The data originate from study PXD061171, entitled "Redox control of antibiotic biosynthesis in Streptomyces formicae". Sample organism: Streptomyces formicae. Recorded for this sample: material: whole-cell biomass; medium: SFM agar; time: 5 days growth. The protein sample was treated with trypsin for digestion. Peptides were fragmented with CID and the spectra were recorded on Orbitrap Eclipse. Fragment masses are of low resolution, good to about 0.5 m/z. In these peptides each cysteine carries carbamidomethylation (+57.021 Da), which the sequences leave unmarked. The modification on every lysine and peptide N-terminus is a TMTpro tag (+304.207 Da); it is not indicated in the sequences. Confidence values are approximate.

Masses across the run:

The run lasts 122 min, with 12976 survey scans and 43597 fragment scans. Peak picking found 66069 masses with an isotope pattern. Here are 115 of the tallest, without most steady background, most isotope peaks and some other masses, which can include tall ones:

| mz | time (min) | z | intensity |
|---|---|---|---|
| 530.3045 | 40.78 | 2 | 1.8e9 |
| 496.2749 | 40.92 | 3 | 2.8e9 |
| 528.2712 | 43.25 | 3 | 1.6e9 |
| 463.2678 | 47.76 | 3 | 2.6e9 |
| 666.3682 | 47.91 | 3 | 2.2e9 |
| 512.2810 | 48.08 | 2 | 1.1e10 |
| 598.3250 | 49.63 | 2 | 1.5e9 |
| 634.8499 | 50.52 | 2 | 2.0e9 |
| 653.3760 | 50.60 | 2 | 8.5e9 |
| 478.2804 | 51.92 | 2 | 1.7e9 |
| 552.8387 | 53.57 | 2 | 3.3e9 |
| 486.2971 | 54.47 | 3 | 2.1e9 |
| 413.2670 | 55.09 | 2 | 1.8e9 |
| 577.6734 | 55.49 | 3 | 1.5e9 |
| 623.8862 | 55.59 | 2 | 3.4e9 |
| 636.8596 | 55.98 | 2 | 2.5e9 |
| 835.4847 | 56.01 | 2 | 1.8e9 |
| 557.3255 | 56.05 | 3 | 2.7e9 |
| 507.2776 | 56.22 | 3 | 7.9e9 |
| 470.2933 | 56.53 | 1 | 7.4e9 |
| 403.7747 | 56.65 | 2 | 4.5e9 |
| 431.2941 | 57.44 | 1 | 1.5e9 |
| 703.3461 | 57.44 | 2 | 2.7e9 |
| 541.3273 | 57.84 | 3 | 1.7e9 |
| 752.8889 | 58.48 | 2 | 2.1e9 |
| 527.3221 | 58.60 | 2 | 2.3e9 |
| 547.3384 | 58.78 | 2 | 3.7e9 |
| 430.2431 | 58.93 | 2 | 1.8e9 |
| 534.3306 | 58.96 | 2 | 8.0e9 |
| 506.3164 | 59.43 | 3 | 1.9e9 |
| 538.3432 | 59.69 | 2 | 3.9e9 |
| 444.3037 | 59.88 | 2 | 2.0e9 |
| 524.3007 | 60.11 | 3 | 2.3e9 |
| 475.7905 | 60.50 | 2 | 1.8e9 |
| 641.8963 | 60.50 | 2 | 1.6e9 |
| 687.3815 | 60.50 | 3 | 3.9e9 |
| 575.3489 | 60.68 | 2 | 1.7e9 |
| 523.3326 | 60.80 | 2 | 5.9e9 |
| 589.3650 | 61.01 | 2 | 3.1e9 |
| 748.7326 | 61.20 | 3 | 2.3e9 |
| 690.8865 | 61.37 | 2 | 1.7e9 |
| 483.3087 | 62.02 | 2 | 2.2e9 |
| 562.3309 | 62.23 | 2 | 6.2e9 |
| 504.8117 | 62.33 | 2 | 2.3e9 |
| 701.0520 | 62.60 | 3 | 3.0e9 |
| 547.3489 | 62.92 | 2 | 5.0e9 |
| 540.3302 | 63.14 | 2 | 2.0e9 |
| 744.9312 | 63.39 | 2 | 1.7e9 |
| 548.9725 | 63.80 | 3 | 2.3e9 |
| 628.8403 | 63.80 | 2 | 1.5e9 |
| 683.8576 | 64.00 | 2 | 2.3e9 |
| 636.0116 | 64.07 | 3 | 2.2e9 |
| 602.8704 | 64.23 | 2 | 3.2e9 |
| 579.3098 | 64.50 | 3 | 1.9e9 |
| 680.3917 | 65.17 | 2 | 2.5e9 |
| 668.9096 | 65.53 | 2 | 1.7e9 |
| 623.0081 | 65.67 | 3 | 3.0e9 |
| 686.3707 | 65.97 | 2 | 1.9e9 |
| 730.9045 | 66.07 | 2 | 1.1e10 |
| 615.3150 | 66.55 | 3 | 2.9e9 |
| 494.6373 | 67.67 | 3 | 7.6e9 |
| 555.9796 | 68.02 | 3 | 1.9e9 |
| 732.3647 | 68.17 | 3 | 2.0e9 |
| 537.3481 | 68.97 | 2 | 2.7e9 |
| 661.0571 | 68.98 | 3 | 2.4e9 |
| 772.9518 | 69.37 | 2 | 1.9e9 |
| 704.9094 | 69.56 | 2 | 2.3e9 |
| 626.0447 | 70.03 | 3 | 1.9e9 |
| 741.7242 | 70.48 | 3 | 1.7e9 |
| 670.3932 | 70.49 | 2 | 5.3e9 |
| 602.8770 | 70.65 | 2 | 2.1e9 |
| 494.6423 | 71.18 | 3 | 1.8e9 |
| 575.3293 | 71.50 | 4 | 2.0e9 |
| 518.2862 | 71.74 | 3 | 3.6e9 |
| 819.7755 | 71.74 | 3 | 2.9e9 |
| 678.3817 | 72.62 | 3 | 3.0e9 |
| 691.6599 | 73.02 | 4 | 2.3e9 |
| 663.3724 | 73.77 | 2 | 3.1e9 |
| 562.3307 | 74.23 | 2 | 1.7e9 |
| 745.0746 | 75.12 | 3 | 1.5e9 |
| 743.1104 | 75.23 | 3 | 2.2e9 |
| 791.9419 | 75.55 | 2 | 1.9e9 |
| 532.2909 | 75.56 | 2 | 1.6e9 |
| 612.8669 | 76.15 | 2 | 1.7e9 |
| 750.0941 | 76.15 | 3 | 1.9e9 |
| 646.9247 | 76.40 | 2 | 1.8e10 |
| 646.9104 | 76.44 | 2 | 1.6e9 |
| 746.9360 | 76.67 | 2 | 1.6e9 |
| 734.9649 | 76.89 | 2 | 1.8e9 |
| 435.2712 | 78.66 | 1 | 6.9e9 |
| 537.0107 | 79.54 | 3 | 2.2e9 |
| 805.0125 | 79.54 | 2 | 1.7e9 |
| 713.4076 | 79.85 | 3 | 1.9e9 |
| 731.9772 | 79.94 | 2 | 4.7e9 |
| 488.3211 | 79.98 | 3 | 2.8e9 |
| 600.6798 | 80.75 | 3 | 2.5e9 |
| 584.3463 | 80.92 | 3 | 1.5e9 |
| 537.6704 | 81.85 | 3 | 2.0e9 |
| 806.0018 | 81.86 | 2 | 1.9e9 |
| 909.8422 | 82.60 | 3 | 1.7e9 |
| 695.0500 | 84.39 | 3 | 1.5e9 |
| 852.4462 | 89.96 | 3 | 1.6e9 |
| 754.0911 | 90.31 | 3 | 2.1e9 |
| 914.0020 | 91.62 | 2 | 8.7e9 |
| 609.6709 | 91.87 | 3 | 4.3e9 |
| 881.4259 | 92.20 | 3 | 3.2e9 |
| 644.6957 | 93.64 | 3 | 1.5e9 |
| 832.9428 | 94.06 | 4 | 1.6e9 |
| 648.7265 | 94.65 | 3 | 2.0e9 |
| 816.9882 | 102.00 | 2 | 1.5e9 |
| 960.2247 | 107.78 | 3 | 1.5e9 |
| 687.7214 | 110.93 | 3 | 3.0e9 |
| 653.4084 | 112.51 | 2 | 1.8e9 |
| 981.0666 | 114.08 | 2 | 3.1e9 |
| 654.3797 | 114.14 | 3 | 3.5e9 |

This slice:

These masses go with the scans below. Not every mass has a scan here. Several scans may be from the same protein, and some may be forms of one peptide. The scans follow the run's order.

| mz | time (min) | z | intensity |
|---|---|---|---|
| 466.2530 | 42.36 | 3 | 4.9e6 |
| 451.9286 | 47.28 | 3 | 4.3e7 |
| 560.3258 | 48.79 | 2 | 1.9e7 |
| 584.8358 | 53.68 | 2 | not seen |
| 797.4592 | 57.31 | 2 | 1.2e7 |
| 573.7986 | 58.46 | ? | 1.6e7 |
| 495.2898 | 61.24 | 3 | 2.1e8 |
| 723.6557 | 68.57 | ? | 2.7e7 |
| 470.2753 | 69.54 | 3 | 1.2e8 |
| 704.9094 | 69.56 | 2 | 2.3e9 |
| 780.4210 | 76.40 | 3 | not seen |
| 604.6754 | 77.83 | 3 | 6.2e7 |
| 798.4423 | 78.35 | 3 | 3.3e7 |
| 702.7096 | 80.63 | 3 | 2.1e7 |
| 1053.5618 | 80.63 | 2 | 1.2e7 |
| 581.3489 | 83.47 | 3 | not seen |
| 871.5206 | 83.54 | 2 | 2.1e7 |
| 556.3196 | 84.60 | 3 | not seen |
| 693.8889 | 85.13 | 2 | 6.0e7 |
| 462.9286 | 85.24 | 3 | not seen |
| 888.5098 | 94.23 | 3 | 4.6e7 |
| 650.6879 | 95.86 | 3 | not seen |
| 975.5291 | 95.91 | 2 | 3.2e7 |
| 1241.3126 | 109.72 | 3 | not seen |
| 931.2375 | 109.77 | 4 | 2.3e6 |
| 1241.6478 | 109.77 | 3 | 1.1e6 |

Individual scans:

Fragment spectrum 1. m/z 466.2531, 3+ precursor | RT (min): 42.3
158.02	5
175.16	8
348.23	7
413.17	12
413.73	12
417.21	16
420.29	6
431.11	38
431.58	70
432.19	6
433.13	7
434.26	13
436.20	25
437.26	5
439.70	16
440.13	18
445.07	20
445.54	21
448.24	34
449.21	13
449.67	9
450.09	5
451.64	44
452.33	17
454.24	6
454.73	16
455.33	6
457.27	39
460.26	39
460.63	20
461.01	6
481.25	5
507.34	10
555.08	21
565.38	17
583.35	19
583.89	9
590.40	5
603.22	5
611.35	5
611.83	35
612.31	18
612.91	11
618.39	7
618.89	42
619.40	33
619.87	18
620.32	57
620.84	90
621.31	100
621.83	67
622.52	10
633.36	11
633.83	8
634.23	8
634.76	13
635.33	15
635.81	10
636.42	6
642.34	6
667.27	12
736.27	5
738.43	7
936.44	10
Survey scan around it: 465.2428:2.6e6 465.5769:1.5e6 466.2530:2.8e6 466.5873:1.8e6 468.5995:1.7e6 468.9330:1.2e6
Best candidate: RPTACAFGGR
Confidence: 0.99
Assignments:
  158.02 y1-NH3+
  175.16 y1+
  420.29 y8++
  436.20 y4+
  437.26 y4+ isotope
  460.26 p-H2O+++
  481.25 b6++
  507.34 y5+
  555.08 b7++
  583.35 b8++
  611.83 b9++
  642.34 b3-NH3+
  667.27 y6+
  738.43 y7+
  936.44 y9+

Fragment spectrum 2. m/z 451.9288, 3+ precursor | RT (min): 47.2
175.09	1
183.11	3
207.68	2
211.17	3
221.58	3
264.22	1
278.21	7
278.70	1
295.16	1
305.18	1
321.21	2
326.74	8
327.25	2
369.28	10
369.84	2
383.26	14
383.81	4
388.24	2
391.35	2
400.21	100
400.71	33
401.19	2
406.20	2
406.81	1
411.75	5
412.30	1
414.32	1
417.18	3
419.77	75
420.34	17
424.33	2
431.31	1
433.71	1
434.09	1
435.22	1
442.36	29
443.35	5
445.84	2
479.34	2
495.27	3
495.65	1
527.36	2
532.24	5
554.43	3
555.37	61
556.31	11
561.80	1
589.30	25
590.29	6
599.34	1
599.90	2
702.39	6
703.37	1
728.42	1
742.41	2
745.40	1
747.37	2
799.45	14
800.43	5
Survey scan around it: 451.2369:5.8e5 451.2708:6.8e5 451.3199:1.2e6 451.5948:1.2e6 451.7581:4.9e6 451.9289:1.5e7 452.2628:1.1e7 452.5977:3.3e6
Best candidate: HLPIGYHGR
Confidence: 0.99
Assignments:
  221.58 b1++
  278.21 b2++
  326.74 b3++
  369.28 y3+
  383.26 b4++
  400.21 y7++
  411.75 b5++
  442.36 b1+
  443.35 b1+ isotope
  532.24 y4+
  555.37 b2+
  556.31 b2+ isotope
  589.30 y5+
  702.39 y6+
  703.37 y6+ isotope
  799.45 y7+
  800.43 y7+ isotope

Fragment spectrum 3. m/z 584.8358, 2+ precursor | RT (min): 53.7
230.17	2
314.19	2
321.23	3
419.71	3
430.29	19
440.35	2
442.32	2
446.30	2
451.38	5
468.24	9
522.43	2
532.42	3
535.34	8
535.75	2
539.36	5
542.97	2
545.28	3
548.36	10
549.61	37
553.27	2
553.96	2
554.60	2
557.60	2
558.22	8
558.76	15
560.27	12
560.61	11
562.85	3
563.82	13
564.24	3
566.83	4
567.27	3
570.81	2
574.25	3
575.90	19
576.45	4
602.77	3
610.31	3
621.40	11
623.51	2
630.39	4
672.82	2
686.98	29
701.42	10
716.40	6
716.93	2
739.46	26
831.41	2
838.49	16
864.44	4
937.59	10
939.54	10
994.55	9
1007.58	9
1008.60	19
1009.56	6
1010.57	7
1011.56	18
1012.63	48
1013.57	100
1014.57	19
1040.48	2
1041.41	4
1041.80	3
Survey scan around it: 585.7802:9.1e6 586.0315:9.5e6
Best candidate: YAAEVVGR
Confidence: 0.99
Assignments:
  314.19 y3-NH3+
  430.29 y4+
  440.35 a1+
  468.24 b1+
  539.36 b2+
  575.90 p-H2O++
  610.31 b3+
  630.39 y6+
  701.42 y7+
  739.46 b4+
  838.49 b5+
  937.59 b6+
  994.55 b7+

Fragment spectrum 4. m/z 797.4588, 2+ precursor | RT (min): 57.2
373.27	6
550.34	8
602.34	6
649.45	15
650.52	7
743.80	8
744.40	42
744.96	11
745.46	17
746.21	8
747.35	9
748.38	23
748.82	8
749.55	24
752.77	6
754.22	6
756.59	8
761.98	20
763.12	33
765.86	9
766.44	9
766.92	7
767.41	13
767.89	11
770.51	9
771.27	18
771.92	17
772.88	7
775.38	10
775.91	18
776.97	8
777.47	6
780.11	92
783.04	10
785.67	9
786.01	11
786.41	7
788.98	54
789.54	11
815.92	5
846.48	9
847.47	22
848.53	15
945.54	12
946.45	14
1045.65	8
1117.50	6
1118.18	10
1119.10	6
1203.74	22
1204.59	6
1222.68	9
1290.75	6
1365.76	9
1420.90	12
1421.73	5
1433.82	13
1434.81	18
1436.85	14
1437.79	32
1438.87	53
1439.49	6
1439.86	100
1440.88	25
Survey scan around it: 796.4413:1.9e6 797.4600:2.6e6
Best candidate: SGTVVVSGTEVVR
Confidence: 0.35
Other possibilities: SGTVVVSGTDVIR 0.20
More than one peptide fits the precursor and some of the fragments.
Assignments (first sequence):
  373.27 y3+
  550.34 b3+
  649.45 b4+
  650.52 b4+ isotope
  747.35 y7+
  748.38 b5+
  846.48 y8+
  847.47 b6+
  848.53 b6+ isotope
  945.54 y9+
  1203.74 b10-H2O+
  1204.59 b10-H2O+ isotope

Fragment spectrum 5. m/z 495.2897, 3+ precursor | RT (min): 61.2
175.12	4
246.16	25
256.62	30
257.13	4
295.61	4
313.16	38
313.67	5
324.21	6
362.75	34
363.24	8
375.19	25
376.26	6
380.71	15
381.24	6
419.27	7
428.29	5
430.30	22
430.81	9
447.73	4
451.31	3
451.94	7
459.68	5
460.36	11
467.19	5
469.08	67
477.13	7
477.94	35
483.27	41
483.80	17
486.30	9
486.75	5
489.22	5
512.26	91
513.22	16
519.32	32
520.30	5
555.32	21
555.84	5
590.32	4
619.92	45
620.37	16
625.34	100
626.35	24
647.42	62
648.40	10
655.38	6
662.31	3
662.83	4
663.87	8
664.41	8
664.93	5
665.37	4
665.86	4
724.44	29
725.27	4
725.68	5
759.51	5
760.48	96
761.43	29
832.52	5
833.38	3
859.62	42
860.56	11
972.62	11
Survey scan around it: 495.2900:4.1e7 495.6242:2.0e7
Best candidate: VDAGLVIHEAR
Confidence: 0.99
Assignments:
  175.12 y1+
  246.16 y2+
  256.62 y4++
  313.16 y5++
  362.75 y6++
  375.19 y3+
  380.71 b5++
  419.27 y7++
  430.30 b6++
  447.73 y8++
  477.94 b7-H2O++
  483.27 y9++
  512.26 y4+
  513.22 y4+ isotope
  519.32 b2+
  520.30 b2+ isotope
  555.32 b8++
  590.32 b3+
  619.92 b9++
  625.34 y5+
  626.35 y5+ isotope
  647.42 b4+
  648.40 b4+ isotope
  655.38 b10++
  724.44 y6+
  725.27 y6+ isotope
  760.48 b5+
  761.43 b5+ isotope
  859.62 b6+
  860.56 b6+ isotope
  972.62 b7+

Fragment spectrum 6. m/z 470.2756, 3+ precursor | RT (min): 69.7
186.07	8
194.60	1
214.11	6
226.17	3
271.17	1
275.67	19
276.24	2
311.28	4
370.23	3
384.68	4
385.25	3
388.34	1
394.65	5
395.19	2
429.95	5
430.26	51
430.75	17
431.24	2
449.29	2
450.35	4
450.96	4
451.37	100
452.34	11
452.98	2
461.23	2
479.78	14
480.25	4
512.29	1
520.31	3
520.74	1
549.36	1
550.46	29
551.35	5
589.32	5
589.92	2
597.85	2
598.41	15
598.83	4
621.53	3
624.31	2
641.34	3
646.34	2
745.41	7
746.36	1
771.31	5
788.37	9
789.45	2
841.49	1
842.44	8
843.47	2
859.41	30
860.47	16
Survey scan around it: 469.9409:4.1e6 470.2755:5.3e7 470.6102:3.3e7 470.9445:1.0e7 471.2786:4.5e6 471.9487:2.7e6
Best candidate: M(ox)PAGPSPK
Confidence: 0.90
Assignments:
  395.19 y5++
  430.26 y6++
  451.37 y1+
  479.78 b7++ or y7++

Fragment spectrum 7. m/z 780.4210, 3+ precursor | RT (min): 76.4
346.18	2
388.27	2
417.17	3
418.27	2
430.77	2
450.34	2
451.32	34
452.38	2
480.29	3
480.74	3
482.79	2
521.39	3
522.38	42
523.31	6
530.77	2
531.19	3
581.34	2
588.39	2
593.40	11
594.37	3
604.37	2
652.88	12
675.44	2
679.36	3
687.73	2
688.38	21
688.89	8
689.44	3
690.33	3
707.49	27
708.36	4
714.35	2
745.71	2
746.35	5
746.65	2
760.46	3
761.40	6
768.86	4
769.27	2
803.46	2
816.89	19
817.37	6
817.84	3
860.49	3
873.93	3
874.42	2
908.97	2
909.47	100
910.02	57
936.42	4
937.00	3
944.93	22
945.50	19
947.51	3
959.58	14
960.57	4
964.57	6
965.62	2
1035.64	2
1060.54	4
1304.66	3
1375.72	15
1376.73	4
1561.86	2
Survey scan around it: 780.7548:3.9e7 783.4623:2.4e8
Best candidate: IADAAGGVTDEAWANAAK
Confidence: 0.99
Assignments:
  451.32 y1+
  452.38 y1+ isotope
  522.38 y2+
  523.31 y2+ isotope
  530.77 b9++
  593.40 y3+
  594.37 y3+ isotope
  604.37 b3+
  652.88 b11++
  675.44 b4+
  679.36 b12-H2O++
  688.38 b12++
  707.49 y4+
  708.36 y4+ isotope
  746.35 b5+
  761.40 y5-NH3+
  768.86 y12++
  803.46 b6+
  816.89 b14++
  860.49 b7+
  873.93 b15++
  909.47 b16++
  944.93 b17++
  947.51 y6-NH3+
  959.58 b8+
  960.57 b8+ isotope
  964.57 y6+
  965.62 y6+ isotope
  1035.64 y7+
  1060.54 b9+
  1304.66 b11+
  1375.72 b12+
  1376.73 b12+ isotope
  1561.86 b13+

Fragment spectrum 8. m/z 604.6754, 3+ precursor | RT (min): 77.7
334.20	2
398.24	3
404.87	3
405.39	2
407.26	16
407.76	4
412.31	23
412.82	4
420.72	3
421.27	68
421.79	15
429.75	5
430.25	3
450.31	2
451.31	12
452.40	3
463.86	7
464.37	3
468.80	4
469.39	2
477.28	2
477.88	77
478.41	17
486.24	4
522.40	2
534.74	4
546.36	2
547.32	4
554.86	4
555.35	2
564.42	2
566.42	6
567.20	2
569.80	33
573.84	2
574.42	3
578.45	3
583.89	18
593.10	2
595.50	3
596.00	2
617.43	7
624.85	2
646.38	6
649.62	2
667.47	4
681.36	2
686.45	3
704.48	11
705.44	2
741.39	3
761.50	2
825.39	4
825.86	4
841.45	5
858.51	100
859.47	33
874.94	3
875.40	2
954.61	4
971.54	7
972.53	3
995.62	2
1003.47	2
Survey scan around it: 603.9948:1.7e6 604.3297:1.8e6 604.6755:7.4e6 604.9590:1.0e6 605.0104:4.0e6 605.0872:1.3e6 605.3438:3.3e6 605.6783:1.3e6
Best candidate: QLASHLPDVLCVR
Confidence: 0.99
Assignments:
  405.39 a1+
  412.31 b5-H2O++
  421.27 b5++
  429.75 y7++
  477.88 b6++
  486.24 y8++
  546.36 b2+
  547.32 y4+
  554.86 y9++
  583.89 b8++
  617.43 b3+
  646.38 y5+
  686.45 b4-H2O+
  704.48 b4+
  705.44 b4+ isotope
  761.50 y6+
  841.45 b5+
  858.51 y7+
  859.47 y7+ isotope
  954.61 b6+
  971.54 y8+
  972.53 y8+ isotope

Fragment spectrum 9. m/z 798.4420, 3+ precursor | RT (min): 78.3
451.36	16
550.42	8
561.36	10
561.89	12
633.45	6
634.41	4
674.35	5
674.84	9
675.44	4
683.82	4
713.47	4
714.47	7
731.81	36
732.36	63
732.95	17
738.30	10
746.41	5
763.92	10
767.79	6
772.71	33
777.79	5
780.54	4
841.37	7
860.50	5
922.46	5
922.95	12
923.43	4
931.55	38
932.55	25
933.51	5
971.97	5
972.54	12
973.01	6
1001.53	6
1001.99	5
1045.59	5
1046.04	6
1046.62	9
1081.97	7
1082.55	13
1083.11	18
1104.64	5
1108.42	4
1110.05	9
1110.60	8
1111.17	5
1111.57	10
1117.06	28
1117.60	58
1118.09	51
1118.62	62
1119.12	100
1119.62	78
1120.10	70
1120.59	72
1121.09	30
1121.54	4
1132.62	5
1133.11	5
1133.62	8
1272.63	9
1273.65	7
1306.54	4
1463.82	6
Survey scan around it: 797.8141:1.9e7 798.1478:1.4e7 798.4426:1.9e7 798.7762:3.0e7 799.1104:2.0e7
Best candidate: SGALFGQRPEDAFYVK
Confidence: 0.90
Assignments:
  451.36 y1+
  550.42 y2+
  561.36 b8++
  633.45 b4+
  674.84 b10++
  713.47 y3+
  732.36 b11++
  780.54 b5+
  860.50 y4+
  922.95 b14++
  931.55 y5+
  932.55 y5+ isotope
  971.97 b15++
  973.01 y14++
  1001.53 y15++
  1046.62 y6+
  1104.64 b8-NH3+
  1272.63 y8+
  1273.65 y8+ isotope

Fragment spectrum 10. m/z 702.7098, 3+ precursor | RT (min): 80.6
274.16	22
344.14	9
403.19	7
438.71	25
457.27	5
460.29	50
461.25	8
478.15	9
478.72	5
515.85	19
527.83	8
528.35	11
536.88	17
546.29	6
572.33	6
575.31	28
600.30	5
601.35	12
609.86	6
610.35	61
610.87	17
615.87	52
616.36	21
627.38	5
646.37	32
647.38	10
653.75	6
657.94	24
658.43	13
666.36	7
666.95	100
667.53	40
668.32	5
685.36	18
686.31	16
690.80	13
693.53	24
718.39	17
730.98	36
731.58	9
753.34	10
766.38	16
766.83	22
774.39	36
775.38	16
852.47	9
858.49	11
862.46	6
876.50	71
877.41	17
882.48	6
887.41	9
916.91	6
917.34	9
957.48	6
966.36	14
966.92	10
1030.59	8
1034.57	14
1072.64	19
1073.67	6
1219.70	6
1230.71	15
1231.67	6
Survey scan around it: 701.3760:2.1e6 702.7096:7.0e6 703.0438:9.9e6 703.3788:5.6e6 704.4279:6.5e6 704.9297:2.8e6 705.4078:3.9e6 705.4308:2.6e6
Best candidate: DLGGAGTPVFLAGADGEVR
Confidence: 0.99
Assignments:
  274.16 y2+
  403.19 y3+
  460.29 y4+
  461.25 y4+ isotope
  527.83 b9-H2O++
  536.88 b9++
  572.33 b3-H2O+
  575.31 y5+
  601.35 b10-H2O++
  610.35 b10++
  615.87 y12++
  646.37 y6+
  666.36 y13++
  685.36 y7-H2O+
  693.53 b12-H2O++
  718.39 b5+
  766.83 b14++
  774.39 y8+
  852.47 b16++
  858.49 b7-H2O+
  876.50 b7+
  877.41 b7+ isotope
  887.41 y9+
  917.34 b17++
  957.48 b18-H2O++
  966.92 b18++
  1034.57 y10+
  1072.64 b9+
  1073.67 b9+ isotope
  1219.70 b10+
  1230.71 y12+
  1231.67 y12+ isotope

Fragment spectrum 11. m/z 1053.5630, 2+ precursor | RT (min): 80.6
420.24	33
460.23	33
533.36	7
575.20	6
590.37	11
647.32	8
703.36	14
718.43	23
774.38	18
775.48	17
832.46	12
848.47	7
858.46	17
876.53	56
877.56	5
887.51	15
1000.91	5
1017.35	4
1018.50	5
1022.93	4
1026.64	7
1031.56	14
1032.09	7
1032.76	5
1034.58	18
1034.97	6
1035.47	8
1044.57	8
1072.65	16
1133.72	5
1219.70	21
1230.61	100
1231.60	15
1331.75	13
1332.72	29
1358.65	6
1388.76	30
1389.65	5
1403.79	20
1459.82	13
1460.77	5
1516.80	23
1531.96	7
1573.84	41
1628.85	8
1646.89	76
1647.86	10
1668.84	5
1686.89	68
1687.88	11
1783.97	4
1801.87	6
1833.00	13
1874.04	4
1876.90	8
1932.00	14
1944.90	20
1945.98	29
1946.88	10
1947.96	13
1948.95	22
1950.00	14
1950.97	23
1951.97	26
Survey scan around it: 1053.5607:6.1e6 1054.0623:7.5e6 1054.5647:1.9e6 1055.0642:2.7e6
Same neutral mass as scan 10, in a different charge state and at about the same time. Shared peaks include scan 10's b9+, b10+, y4+, y5+, y8+, y9+, y10+ and y12+.
Best candidate: DLGGAGTPVFLAGADGEVR
Confidence: 0.99
Assignments:
  420.24 b1+
  460.23 y4+
  533.36 b2+
  575.20 y5+
  590.37 b3+
  647.32 b4+
  703.36 y7+
  718.43 b5+
  774.38 y8+
  775.48 b6+
  848.47 a7+
  858.46 b7-H2O+
  876.53 b7+
  877.56 b7+ isotope
  887.51 y9+
  1034.58 y10+
  1072.65 b9+
  1133.72 y11+
  1219.70 b10+
  1230.61 y12+
  1231.60 y12+ isotope
  1331.75 y13+
  1332.72 b11+
  1388.76 y14+
  1389.65 y14+ isotope
  1403.79 b12+
  1459.82 y15+
  1516.80 y16+
  1531.96 b14+
  1573.84 y17+
  1628.85 b15-H2O+
  1646.89 b15+
  1647.86 b15+ isotope
  1668.84 y18-H2O+
  1686.89 y18+
  1687.88 y18+ isotope
  1833.00 b17+
  1932.00 b18+

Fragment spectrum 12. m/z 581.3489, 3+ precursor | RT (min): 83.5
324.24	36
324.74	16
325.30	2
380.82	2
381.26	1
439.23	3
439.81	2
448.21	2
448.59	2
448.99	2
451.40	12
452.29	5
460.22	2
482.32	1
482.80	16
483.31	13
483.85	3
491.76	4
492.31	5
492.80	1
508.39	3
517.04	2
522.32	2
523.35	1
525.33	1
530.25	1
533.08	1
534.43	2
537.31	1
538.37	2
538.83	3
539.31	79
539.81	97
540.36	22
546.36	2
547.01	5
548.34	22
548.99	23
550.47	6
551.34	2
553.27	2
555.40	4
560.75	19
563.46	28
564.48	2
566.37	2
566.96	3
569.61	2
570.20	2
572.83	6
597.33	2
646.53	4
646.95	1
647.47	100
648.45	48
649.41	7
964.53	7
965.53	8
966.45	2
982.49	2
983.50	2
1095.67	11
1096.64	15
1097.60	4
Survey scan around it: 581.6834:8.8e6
Best candidate: QDFSISIPVK
Confidence: 0.99
Assignments:
  324.24 y3++
  451.40 y1+
  482.80 b6-H2O++
  491.76 b6++
  539.31 b7-H2O++
  548.34 b2+
  550.47 y2+
  551.34 y2+ isotope
  647.47 y3+
  648.45 y3+ isotope
  964.53 b6-H2O+
  965.53 b6-NH3+
  966.45 b6-NH3+ isotope
  1095.67 b7+

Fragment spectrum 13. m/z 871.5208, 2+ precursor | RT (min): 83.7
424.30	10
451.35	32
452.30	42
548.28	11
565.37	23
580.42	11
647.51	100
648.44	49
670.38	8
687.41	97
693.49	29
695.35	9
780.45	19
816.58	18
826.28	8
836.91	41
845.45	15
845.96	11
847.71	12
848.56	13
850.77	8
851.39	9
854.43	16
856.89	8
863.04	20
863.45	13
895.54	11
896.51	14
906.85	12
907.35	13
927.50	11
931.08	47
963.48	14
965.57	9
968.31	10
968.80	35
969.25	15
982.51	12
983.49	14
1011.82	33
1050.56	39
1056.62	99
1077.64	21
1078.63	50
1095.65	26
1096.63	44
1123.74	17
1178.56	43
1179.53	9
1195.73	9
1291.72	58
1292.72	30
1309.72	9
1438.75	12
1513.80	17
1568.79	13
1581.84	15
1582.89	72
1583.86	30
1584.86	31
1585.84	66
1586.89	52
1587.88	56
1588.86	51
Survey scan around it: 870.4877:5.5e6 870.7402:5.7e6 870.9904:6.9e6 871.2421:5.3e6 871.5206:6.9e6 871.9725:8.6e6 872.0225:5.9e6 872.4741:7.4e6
The same neutral mass as scan 12, in a different charge state and at about the same time. The peaks in common include scan 12's b2+, b7+, y1+ and y3+.
Best candidate: QDFSISIPVK
Confidence: 0.99
Assignments:
  424.30 y5++
  451.35 y1+
  548.28 b2+
  647.51 y3+
  648.44 y3+ isotope
  695.35 b3+
  847.71 y5+
  895.54 b5+
  965.57 b6-NH3+
  982.51 b6+
  1077.64 b7-H2O+
  1095.65 b7+
  1291.72 b9+
  1292.72 b9+ isotope
  1309.72 y9+

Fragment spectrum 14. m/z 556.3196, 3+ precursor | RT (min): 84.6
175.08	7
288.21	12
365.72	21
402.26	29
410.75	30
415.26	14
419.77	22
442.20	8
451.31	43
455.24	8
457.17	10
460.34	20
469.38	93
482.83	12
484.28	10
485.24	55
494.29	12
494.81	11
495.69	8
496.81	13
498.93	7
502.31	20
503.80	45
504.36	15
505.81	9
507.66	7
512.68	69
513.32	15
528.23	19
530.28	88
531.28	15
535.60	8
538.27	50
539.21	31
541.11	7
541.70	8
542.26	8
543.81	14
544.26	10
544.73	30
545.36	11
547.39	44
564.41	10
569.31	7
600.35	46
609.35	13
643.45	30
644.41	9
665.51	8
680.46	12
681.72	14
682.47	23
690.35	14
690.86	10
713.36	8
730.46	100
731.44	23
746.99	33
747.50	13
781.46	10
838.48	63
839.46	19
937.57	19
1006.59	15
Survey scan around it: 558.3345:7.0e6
Best candidate: FLDTGVSLQNIR
Confidence: 0.99
Assignments:
  175.08 y1+
  288.21 y2+
  365.72 y6++
  402.26 y3+
  415.26 y7++
  460.34 b6-H2O++
  469.38 b6++
  494.29 y9++
  503.80 b7-H2O++
  512.68 b7++
  530.28 y4+
  531.28 y4+ isotope
  547.39 b2-H2O+
  569.31 b8++
  643.45 y5+
  644.41 y5+ isotope
  680.46 b3+
  690.35 b10++
  730.46 y6+
  731.44 y6+ isotope
  746.99 b11++
  781.46 b4+
  838.48 b5+
  839.46 b5+ isotope
  937.57 b6+
  1006.59 b7-H2O+

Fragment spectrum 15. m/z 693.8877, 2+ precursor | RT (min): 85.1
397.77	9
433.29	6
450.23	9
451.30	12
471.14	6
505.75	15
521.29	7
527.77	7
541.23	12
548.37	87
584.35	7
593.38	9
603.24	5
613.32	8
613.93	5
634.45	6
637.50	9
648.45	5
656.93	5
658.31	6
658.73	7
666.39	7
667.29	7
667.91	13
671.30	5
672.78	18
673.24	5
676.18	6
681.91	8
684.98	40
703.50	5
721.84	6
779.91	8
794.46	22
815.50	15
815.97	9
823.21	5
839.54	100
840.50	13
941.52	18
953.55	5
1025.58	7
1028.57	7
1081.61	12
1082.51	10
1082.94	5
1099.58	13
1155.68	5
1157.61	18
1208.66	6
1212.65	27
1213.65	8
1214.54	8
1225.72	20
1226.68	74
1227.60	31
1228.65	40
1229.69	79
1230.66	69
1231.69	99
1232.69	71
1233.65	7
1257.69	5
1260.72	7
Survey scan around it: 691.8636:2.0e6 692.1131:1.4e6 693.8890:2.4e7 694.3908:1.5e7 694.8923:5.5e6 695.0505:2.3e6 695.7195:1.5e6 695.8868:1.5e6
Best candidate: GADFVFSAIR
Confidence: 0.99
Assignments:
  433.29 b2+
  548.37 b3+
  593.38 y5+
  684.98 p-H2O++
  794.46 b5+
  839.54 y7+
  840.50 y7+ isotope
  941.52 b6+
  1025.58 y9+
  1028.57 b7+
  1081.61 b8-H2O+
  1099.58 b8+
  1212.65 b9+
  1213.65 b9+ isotope

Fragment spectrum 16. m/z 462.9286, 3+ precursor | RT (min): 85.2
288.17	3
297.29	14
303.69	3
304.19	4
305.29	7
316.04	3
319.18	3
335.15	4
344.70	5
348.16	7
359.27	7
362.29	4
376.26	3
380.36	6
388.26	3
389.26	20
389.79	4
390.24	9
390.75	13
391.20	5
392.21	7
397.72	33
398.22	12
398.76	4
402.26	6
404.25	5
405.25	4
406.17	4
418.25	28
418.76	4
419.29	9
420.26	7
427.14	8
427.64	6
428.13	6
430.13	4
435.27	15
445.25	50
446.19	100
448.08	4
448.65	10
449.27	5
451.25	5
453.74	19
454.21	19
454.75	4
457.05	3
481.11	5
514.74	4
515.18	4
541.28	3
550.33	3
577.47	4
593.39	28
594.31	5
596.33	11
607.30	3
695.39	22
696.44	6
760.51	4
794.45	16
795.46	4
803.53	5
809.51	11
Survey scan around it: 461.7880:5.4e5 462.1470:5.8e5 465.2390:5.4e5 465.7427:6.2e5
Best candidate: GADFVFSAIR
Confidence: 0.99
Assignments:
  288.17 y2+
  297.29 y5++
  359.27 y3+
  362.29 b1+
  397.72 b5++
  446.19 y4+
  593.39 y5+
  594.31 y5+ isotope
  695.39 b4+
  696.44 b4+ isotope
  794.45 b5+
  795.46 b5+ isotope

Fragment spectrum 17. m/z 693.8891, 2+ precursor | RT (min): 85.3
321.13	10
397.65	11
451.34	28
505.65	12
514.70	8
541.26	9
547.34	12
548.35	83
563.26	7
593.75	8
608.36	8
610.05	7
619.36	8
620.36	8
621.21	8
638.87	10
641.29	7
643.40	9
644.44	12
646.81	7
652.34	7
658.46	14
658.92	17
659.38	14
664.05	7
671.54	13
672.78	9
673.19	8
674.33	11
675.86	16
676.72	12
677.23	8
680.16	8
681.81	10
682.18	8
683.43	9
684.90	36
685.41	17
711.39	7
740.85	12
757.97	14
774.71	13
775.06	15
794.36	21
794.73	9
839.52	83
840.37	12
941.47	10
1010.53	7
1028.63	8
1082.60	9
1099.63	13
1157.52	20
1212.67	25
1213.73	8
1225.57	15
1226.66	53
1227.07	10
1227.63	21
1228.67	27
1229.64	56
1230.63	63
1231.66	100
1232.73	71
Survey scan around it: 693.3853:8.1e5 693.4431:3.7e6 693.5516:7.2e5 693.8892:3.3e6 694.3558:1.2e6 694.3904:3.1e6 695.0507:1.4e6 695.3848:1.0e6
Same precursor as scan 15 and at about the same time. Shared peaks include that scan's b3+, b5+, b6+, b7+, b8+, b9+ and y7+.
Best candidate: GADFVFSAIR
Confidence: 0.99
Assignments:
  548.35 b3+
  684.90 p-H2O++
  794.36 b5+
  839.52 y7+
  840.37 y7+ isotope
  941.47 b6+
  1010.53 b7-H2O+
  1028.63 b7+
  1099.63 b8+
  1212.67 b9+
  1213.73 b9+ isotope

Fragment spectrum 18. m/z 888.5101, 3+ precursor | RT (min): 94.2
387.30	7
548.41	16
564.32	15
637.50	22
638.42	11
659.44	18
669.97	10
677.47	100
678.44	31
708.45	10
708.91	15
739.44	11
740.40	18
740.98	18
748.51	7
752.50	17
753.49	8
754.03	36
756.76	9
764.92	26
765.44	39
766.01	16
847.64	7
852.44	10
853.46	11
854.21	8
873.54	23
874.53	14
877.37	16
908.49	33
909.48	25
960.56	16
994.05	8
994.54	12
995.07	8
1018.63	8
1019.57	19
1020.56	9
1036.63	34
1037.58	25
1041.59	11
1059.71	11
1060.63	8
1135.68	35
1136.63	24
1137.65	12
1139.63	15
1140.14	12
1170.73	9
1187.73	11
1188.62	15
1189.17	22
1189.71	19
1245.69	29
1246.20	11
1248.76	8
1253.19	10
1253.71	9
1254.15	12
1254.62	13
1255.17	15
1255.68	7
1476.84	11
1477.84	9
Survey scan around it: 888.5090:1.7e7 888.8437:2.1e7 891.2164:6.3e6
Best candidate: SATIPVSVQNNLVQGVDHLVLR
Confidence: 0.99
Assignments:
  387.30 y3+
  564.32 b3+
  637.50 y5+
  638.42 y5+ isotope
  659.44 b4-H2O+
  677.47 b4+
  678.44 b4+ isotope
  708.45 b11++
  752.50 y6+
  753.49 y6+ isotope
  764.92 b12++
  852.44 y15++
  873.54 b6+
  874.53 b6+ isotope
  908.49 y8+
  909.48 y8+ isotope
  960.56 b7+
  994.54 y18++
  1018.63 y9-H2O+
  1019.57 y9-NH3+
  1020.56 y9-NH3+ isotope
  1036.63 y9+
  1037.58 y9+ isotope
  1041.59 b8-H2O+ or y19-H2O++
  1059.71 b8+
  1060.63 b8+ isotope
  1135.68 y10+
  1139.63 b19++
  1170.73 b9-NH3+
  1187.73 b9+
  1188.62 b20++
  1245.69 b21++
  1248.76 y11+
  1476.84 y13+
  1477.84 y13+ isotope

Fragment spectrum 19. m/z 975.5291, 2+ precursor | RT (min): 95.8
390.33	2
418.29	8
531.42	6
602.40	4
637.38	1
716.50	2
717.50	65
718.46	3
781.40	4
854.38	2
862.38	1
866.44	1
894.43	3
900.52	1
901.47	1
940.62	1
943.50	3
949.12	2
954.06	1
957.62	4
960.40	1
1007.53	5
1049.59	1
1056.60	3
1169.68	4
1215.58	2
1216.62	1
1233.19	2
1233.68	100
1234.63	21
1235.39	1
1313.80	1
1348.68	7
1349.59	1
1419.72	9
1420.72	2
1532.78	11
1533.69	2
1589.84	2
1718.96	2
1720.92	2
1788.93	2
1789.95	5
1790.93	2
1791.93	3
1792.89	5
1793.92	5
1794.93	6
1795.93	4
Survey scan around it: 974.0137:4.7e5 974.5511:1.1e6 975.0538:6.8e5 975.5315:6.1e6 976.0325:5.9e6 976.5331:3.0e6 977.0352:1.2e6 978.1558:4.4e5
Best candidate: LLADPELLGSFEEGR
Confidence: 0.99
Assignments:
  390.33 a1+
  418.29 b1+
  531.42 b2+
  602.40 b3+
  717.50 b4+
  718.46 b4+ isotope
  781.40 y7+
  894.43 y8+
  943.50 b6+
  1007.53 y9+
  1056.60 b7+
  1169.68 b8+
  1215.58 y11-H2O+
  1233.68 y11+
  1234.63 y11+ isotope
  1313.80 b10+
  1348.68 y12+
  1349.59 y12+ isotope
  1419.72 y13+
  1420.72 y13+ isotope
  1532.78 y14+
  1533.69 y14+ isotope
  1718.96 b13+

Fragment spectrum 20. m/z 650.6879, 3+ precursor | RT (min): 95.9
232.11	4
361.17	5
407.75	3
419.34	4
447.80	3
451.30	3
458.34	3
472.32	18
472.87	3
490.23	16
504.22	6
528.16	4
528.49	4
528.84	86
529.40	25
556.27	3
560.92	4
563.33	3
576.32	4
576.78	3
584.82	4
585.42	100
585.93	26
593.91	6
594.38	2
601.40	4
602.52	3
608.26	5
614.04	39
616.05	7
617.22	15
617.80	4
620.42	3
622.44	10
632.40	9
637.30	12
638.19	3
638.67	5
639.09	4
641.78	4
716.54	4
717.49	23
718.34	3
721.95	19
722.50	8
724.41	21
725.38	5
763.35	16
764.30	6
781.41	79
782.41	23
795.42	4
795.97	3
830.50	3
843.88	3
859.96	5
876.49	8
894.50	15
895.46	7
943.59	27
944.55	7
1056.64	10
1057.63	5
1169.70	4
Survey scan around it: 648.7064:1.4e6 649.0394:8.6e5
The same neutral mass as scan 19, in a different charge state and at about the same time. The peaks in common include scan 19's b4+, b6+, b7+, b8+, y7+ and y8+.
Best candidate: LLADPELLGSFEEGR
Confidence: 0.99
Assignments:
  232.11 y2+
  361.17 y3+
  447.80 y8++
  472.32 y4-H2O+ or b6++
  490.23 y4+
  504.22 y9++
  528.84 b7++
  585.42 b8++
  614.04 b9++
  617.22 y11++
  637.30 y5+
  638.19 y5+ isotope
  717.49 b4+
  718.34 b4+ isotope
  721.95 b11-H2O++
  724.41 y6+
  725.38 y6+ isotope
  763.35 y7-H2O+
  764.30 y7-H2O+ isotope
  781.41 y7+
  782.41 y7+ isotope
  859.96 b13++
  876.49 y8-H2O+
  894.50 y8+
  895.46 y8+ isotope
  943.59 b6+
  944.55 b6+ isotope
  1056.64 b7+
  1057.63 b7+ isotope
  1169.70 b8+

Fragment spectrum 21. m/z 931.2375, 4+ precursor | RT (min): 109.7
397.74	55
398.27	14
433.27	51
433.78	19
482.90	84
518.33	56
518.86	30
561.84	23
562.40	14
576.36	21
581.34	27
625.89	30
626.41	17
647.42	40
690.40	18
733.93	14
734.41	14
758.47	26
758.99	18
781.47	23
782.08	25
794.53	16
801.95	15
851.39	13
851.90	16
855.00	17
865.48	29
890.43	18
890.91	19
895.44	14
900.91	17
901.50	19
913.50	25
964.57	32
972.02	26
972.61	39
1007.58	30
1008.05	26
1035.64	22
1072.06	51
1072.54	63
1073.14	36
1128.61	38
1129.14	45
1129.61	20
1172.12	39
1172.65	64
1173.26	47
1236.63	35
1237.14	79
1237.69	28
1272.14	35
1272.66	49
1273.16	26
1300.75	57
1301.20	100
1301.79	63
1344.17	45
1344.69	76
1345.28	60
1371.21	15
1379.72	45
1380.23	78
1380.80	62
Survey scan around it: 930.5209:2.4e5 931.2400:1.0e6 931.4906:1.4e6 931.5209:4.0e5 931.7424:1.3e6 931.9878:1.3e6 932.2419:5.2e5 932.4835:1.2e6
Best candidate: TAVAM(ox)AVASGAESLEAAAVVSGETALRDEDLAAVR
Confidence: 0.99
Assignments:
  398.27 y4-H2O+
  576.36 b3+
  647.42 b4+
  758.47 y14++
  782.08 y23+++
  794.53 b5+
  801.95 y15++
  851.39 y16++
  865.48 b6+
  900.91 y17++
  964.57 b7+
  972.02 y19++
  1007.58 y20++
  1035.64 b8+
  1072.54 y21++
  1128.61 y22++
  1172.12 y23++
  1236.63 y24++
  1272.14 y25++
  1300.75 y26++
  1344.17 y27++
  1379.72 b12+ or y28++

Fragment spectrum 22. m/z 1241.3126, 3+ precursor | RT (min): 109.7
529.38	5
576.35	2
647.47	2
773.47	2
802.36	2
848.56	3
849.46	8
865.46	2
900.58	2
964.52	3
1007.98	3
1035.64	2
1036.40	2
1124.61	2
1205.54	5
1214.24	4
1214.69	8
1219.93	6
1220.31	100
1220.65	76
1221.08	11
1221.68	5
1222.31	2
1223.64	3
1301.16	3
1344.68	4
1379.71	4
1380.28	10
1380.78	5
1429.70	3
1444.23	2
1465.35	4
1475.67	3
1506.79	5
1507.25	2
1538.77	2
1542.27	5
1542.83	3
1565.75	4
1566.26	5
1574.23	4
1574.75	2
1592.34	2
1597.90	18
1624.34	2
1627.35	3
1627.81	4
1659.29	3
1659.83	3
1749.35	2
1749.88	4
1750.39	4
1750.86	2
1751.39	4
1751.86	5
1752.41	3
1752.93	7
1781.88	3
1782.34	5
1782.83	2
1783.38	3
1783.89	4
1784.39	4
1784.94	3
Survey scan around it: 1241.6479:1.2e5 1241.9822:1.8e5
The same neutral mass as scan 21, at another charge and at about the same time. The peaks in common include that scan's b3+, b4+, b6+, b7+ and b8+.
Best candidate: TAVAM(ox)AVASGAESLEAAAVVSGETALRDEDLAAVR
Confidence: 0.90
Assignments:
  529.38 y5+
  576.35 b3+
  647.47 b4+
  773.47 y7+
  865.46 b6+
  964.52 b7+
  1035.64 b8+

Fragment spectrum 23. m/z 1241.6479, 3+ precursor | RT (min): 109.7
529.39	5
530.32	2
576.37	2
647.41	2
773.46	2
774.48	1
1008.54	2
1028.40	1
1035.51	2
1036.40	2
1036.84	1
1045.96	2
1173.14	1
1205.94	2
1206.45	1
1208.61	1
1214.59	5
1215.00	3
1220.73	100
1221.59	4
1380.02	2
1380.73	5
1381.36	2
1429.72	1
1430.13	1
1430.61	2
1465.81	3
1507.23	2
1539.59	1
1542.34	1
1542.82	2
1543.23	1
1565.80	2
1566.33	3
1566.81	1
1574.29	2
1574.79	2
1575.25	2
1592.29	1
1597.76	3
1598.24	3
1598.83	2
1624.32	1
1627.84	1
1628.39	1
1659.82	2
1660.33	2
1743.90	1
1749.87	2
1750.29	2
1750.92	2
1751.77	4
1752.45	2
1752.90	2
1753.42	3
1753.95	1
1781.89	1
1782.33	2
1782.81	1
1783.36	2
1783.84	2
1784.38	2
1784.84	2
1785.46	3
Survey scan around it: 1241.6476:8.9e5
Best candidate: TAVAM(ox)AVASGAESLEAAAVVSGETALRDEDLAAVR as its M+1 isotope
Confidence: 0.60
Assignments:
  529.39 y5+
  530.32 y5+ isotope
  1597.76 b30++

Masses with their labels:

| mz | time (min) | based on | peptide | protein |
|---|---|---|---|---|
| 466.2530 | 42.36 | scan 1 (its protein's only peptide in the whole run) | RPTACAFGGR | Gluconolactonase (A0A291QJX4) (rests on one peptide) |
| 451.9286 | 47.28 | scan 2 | HLPIGYHGR | fumarylacetoacetase (A0A291QD69) |
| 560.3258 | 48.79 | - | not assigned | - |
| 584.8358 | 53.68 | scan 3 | YAAEVVGR | Putative protease (A0A291QBV5) |
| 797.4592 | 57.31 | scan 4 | SGTVVVSGTEVVR (only a guess) | fumarylacetoacetase (A0A291QD69), if the peptide is right |
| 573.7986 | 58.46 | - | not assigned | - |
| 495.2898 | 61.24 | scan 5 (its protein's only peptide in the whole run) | VDAGLVIHEAR | mqnD (rests on one peptide) |
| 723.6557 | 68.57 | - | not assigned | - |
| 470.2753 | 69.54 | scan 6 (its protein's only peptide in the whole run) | M(ox)PAGPSPK | NADH-ubiquinone oxidoreductase chain M (A0A291QEB5) (rests on one peptide) |
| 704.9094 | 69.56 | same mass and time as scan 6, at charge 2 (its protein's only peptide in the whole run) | M(ox)PAGPSPK | NADH-ubiquinone oxidoreductase chain M (A0A291QEB5) (rests on one peptide) |
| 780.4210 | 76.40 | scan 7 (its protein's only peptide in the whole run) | IADAAGGVTDEAWANAAK | 4-carboxymuconolactone decarboxylase domain/alkylhydroperoxidase AhpD family core domain protein (A0A291Q3M5) (rests on one peptide) |
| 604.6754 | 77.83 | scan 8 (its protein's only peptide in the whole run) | QLASHLPDVLCVR | Exo-alpha-sialidase (A0A291Q3E1) (rests on one peptide) |
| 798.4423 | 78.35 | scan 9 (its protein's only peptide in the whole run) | SGALFGQRPEDAFYVK | Phage tail sheath protein FI (A0A291QFI6) (rests on one peptide) |
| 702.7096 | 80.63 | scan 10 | DLGGAGTPVFLAGADGEVR | Cytidine deaminase (A0A291Q856) |
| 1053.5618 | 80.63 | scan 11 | DLGGAGTPVFLAGADGEVR | Cytidine deaminase (A0A291Q856) |
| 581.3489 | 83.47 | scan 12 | QDFSISIPVK | Putative membrane protein (A0A291QC33) |
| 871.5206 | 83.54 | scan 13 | QDFSISIPVK | Putative membrane protein (A0A291QC33) |
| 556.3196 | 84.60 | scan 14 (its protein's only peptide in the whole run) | FLDTGVSLQNIR | Transcriptional regulator, MerR family (A0A291Q3N3) (rests on one peptide) |
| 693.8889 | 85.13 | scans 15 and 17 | GADFVFSAIR | Putative 6-phospho-beta-glucosidase (A0A291QKL9) |
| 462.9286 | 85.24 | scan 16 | GADFVFSAIR | Putative 6-phospho-beta-glucosidase (A0A291QKL9) |
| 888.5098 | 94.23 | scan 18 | SATIPVSVQNNLVQGVDHLVLR | Putative membrane protein (A0A291QC33) |
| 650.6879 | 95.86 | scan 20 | LLADPELLGSFEEGR | Putative 6-phospho-beta-glucosidase (A0A291QKL9) |
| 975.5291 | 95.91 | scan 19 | LLADPELLGSFEEGR | Putative 6-phospho-beta-glucosidase (A0A291QKL9) |
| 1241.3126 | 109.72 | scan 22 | TAVAM(ox)AVASGAESLEAAAVVSGETALRDEDLAAVR | Cytidine deaminase (A0A291Q856) |
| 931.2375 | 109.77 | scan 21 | TAVAM(ox)AVASGAESLEAAAVVSGETALRDEDLAAVR | Cytidine deaminase (A0A291Q856) |
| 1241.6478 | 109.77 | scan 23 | TAVAM(ox)AVASGAESLEAAAVVSGETALRDEDLAAVR as its M+1 isotope (uncertain) | Cytidine deaminase (A0A291Q856), if the peptide is right |

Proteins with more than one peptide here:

- Scans 10, 11, 21 and 22: 2 peptides of Cytidine deaminase (KY5_2649c, A0A291Q856). These scans cover residues 58-111 of its 117 residues. Scan 23 may belong here too.
- Scans 12, 13 and 18: 2 peptides of Putative membrane protein (KY5_4048, A0A291QC33). These scans cover residues 148-157 and 610-631 of its 782 residues.
- Scans 15, 16, 17, 19 and 20: 2 peptides of Putative 6-phospho-beta-glucosidase (KY5_7006, A0A291QKL9). These scans cover residues 74-83 and 213-227 of its 446 residues.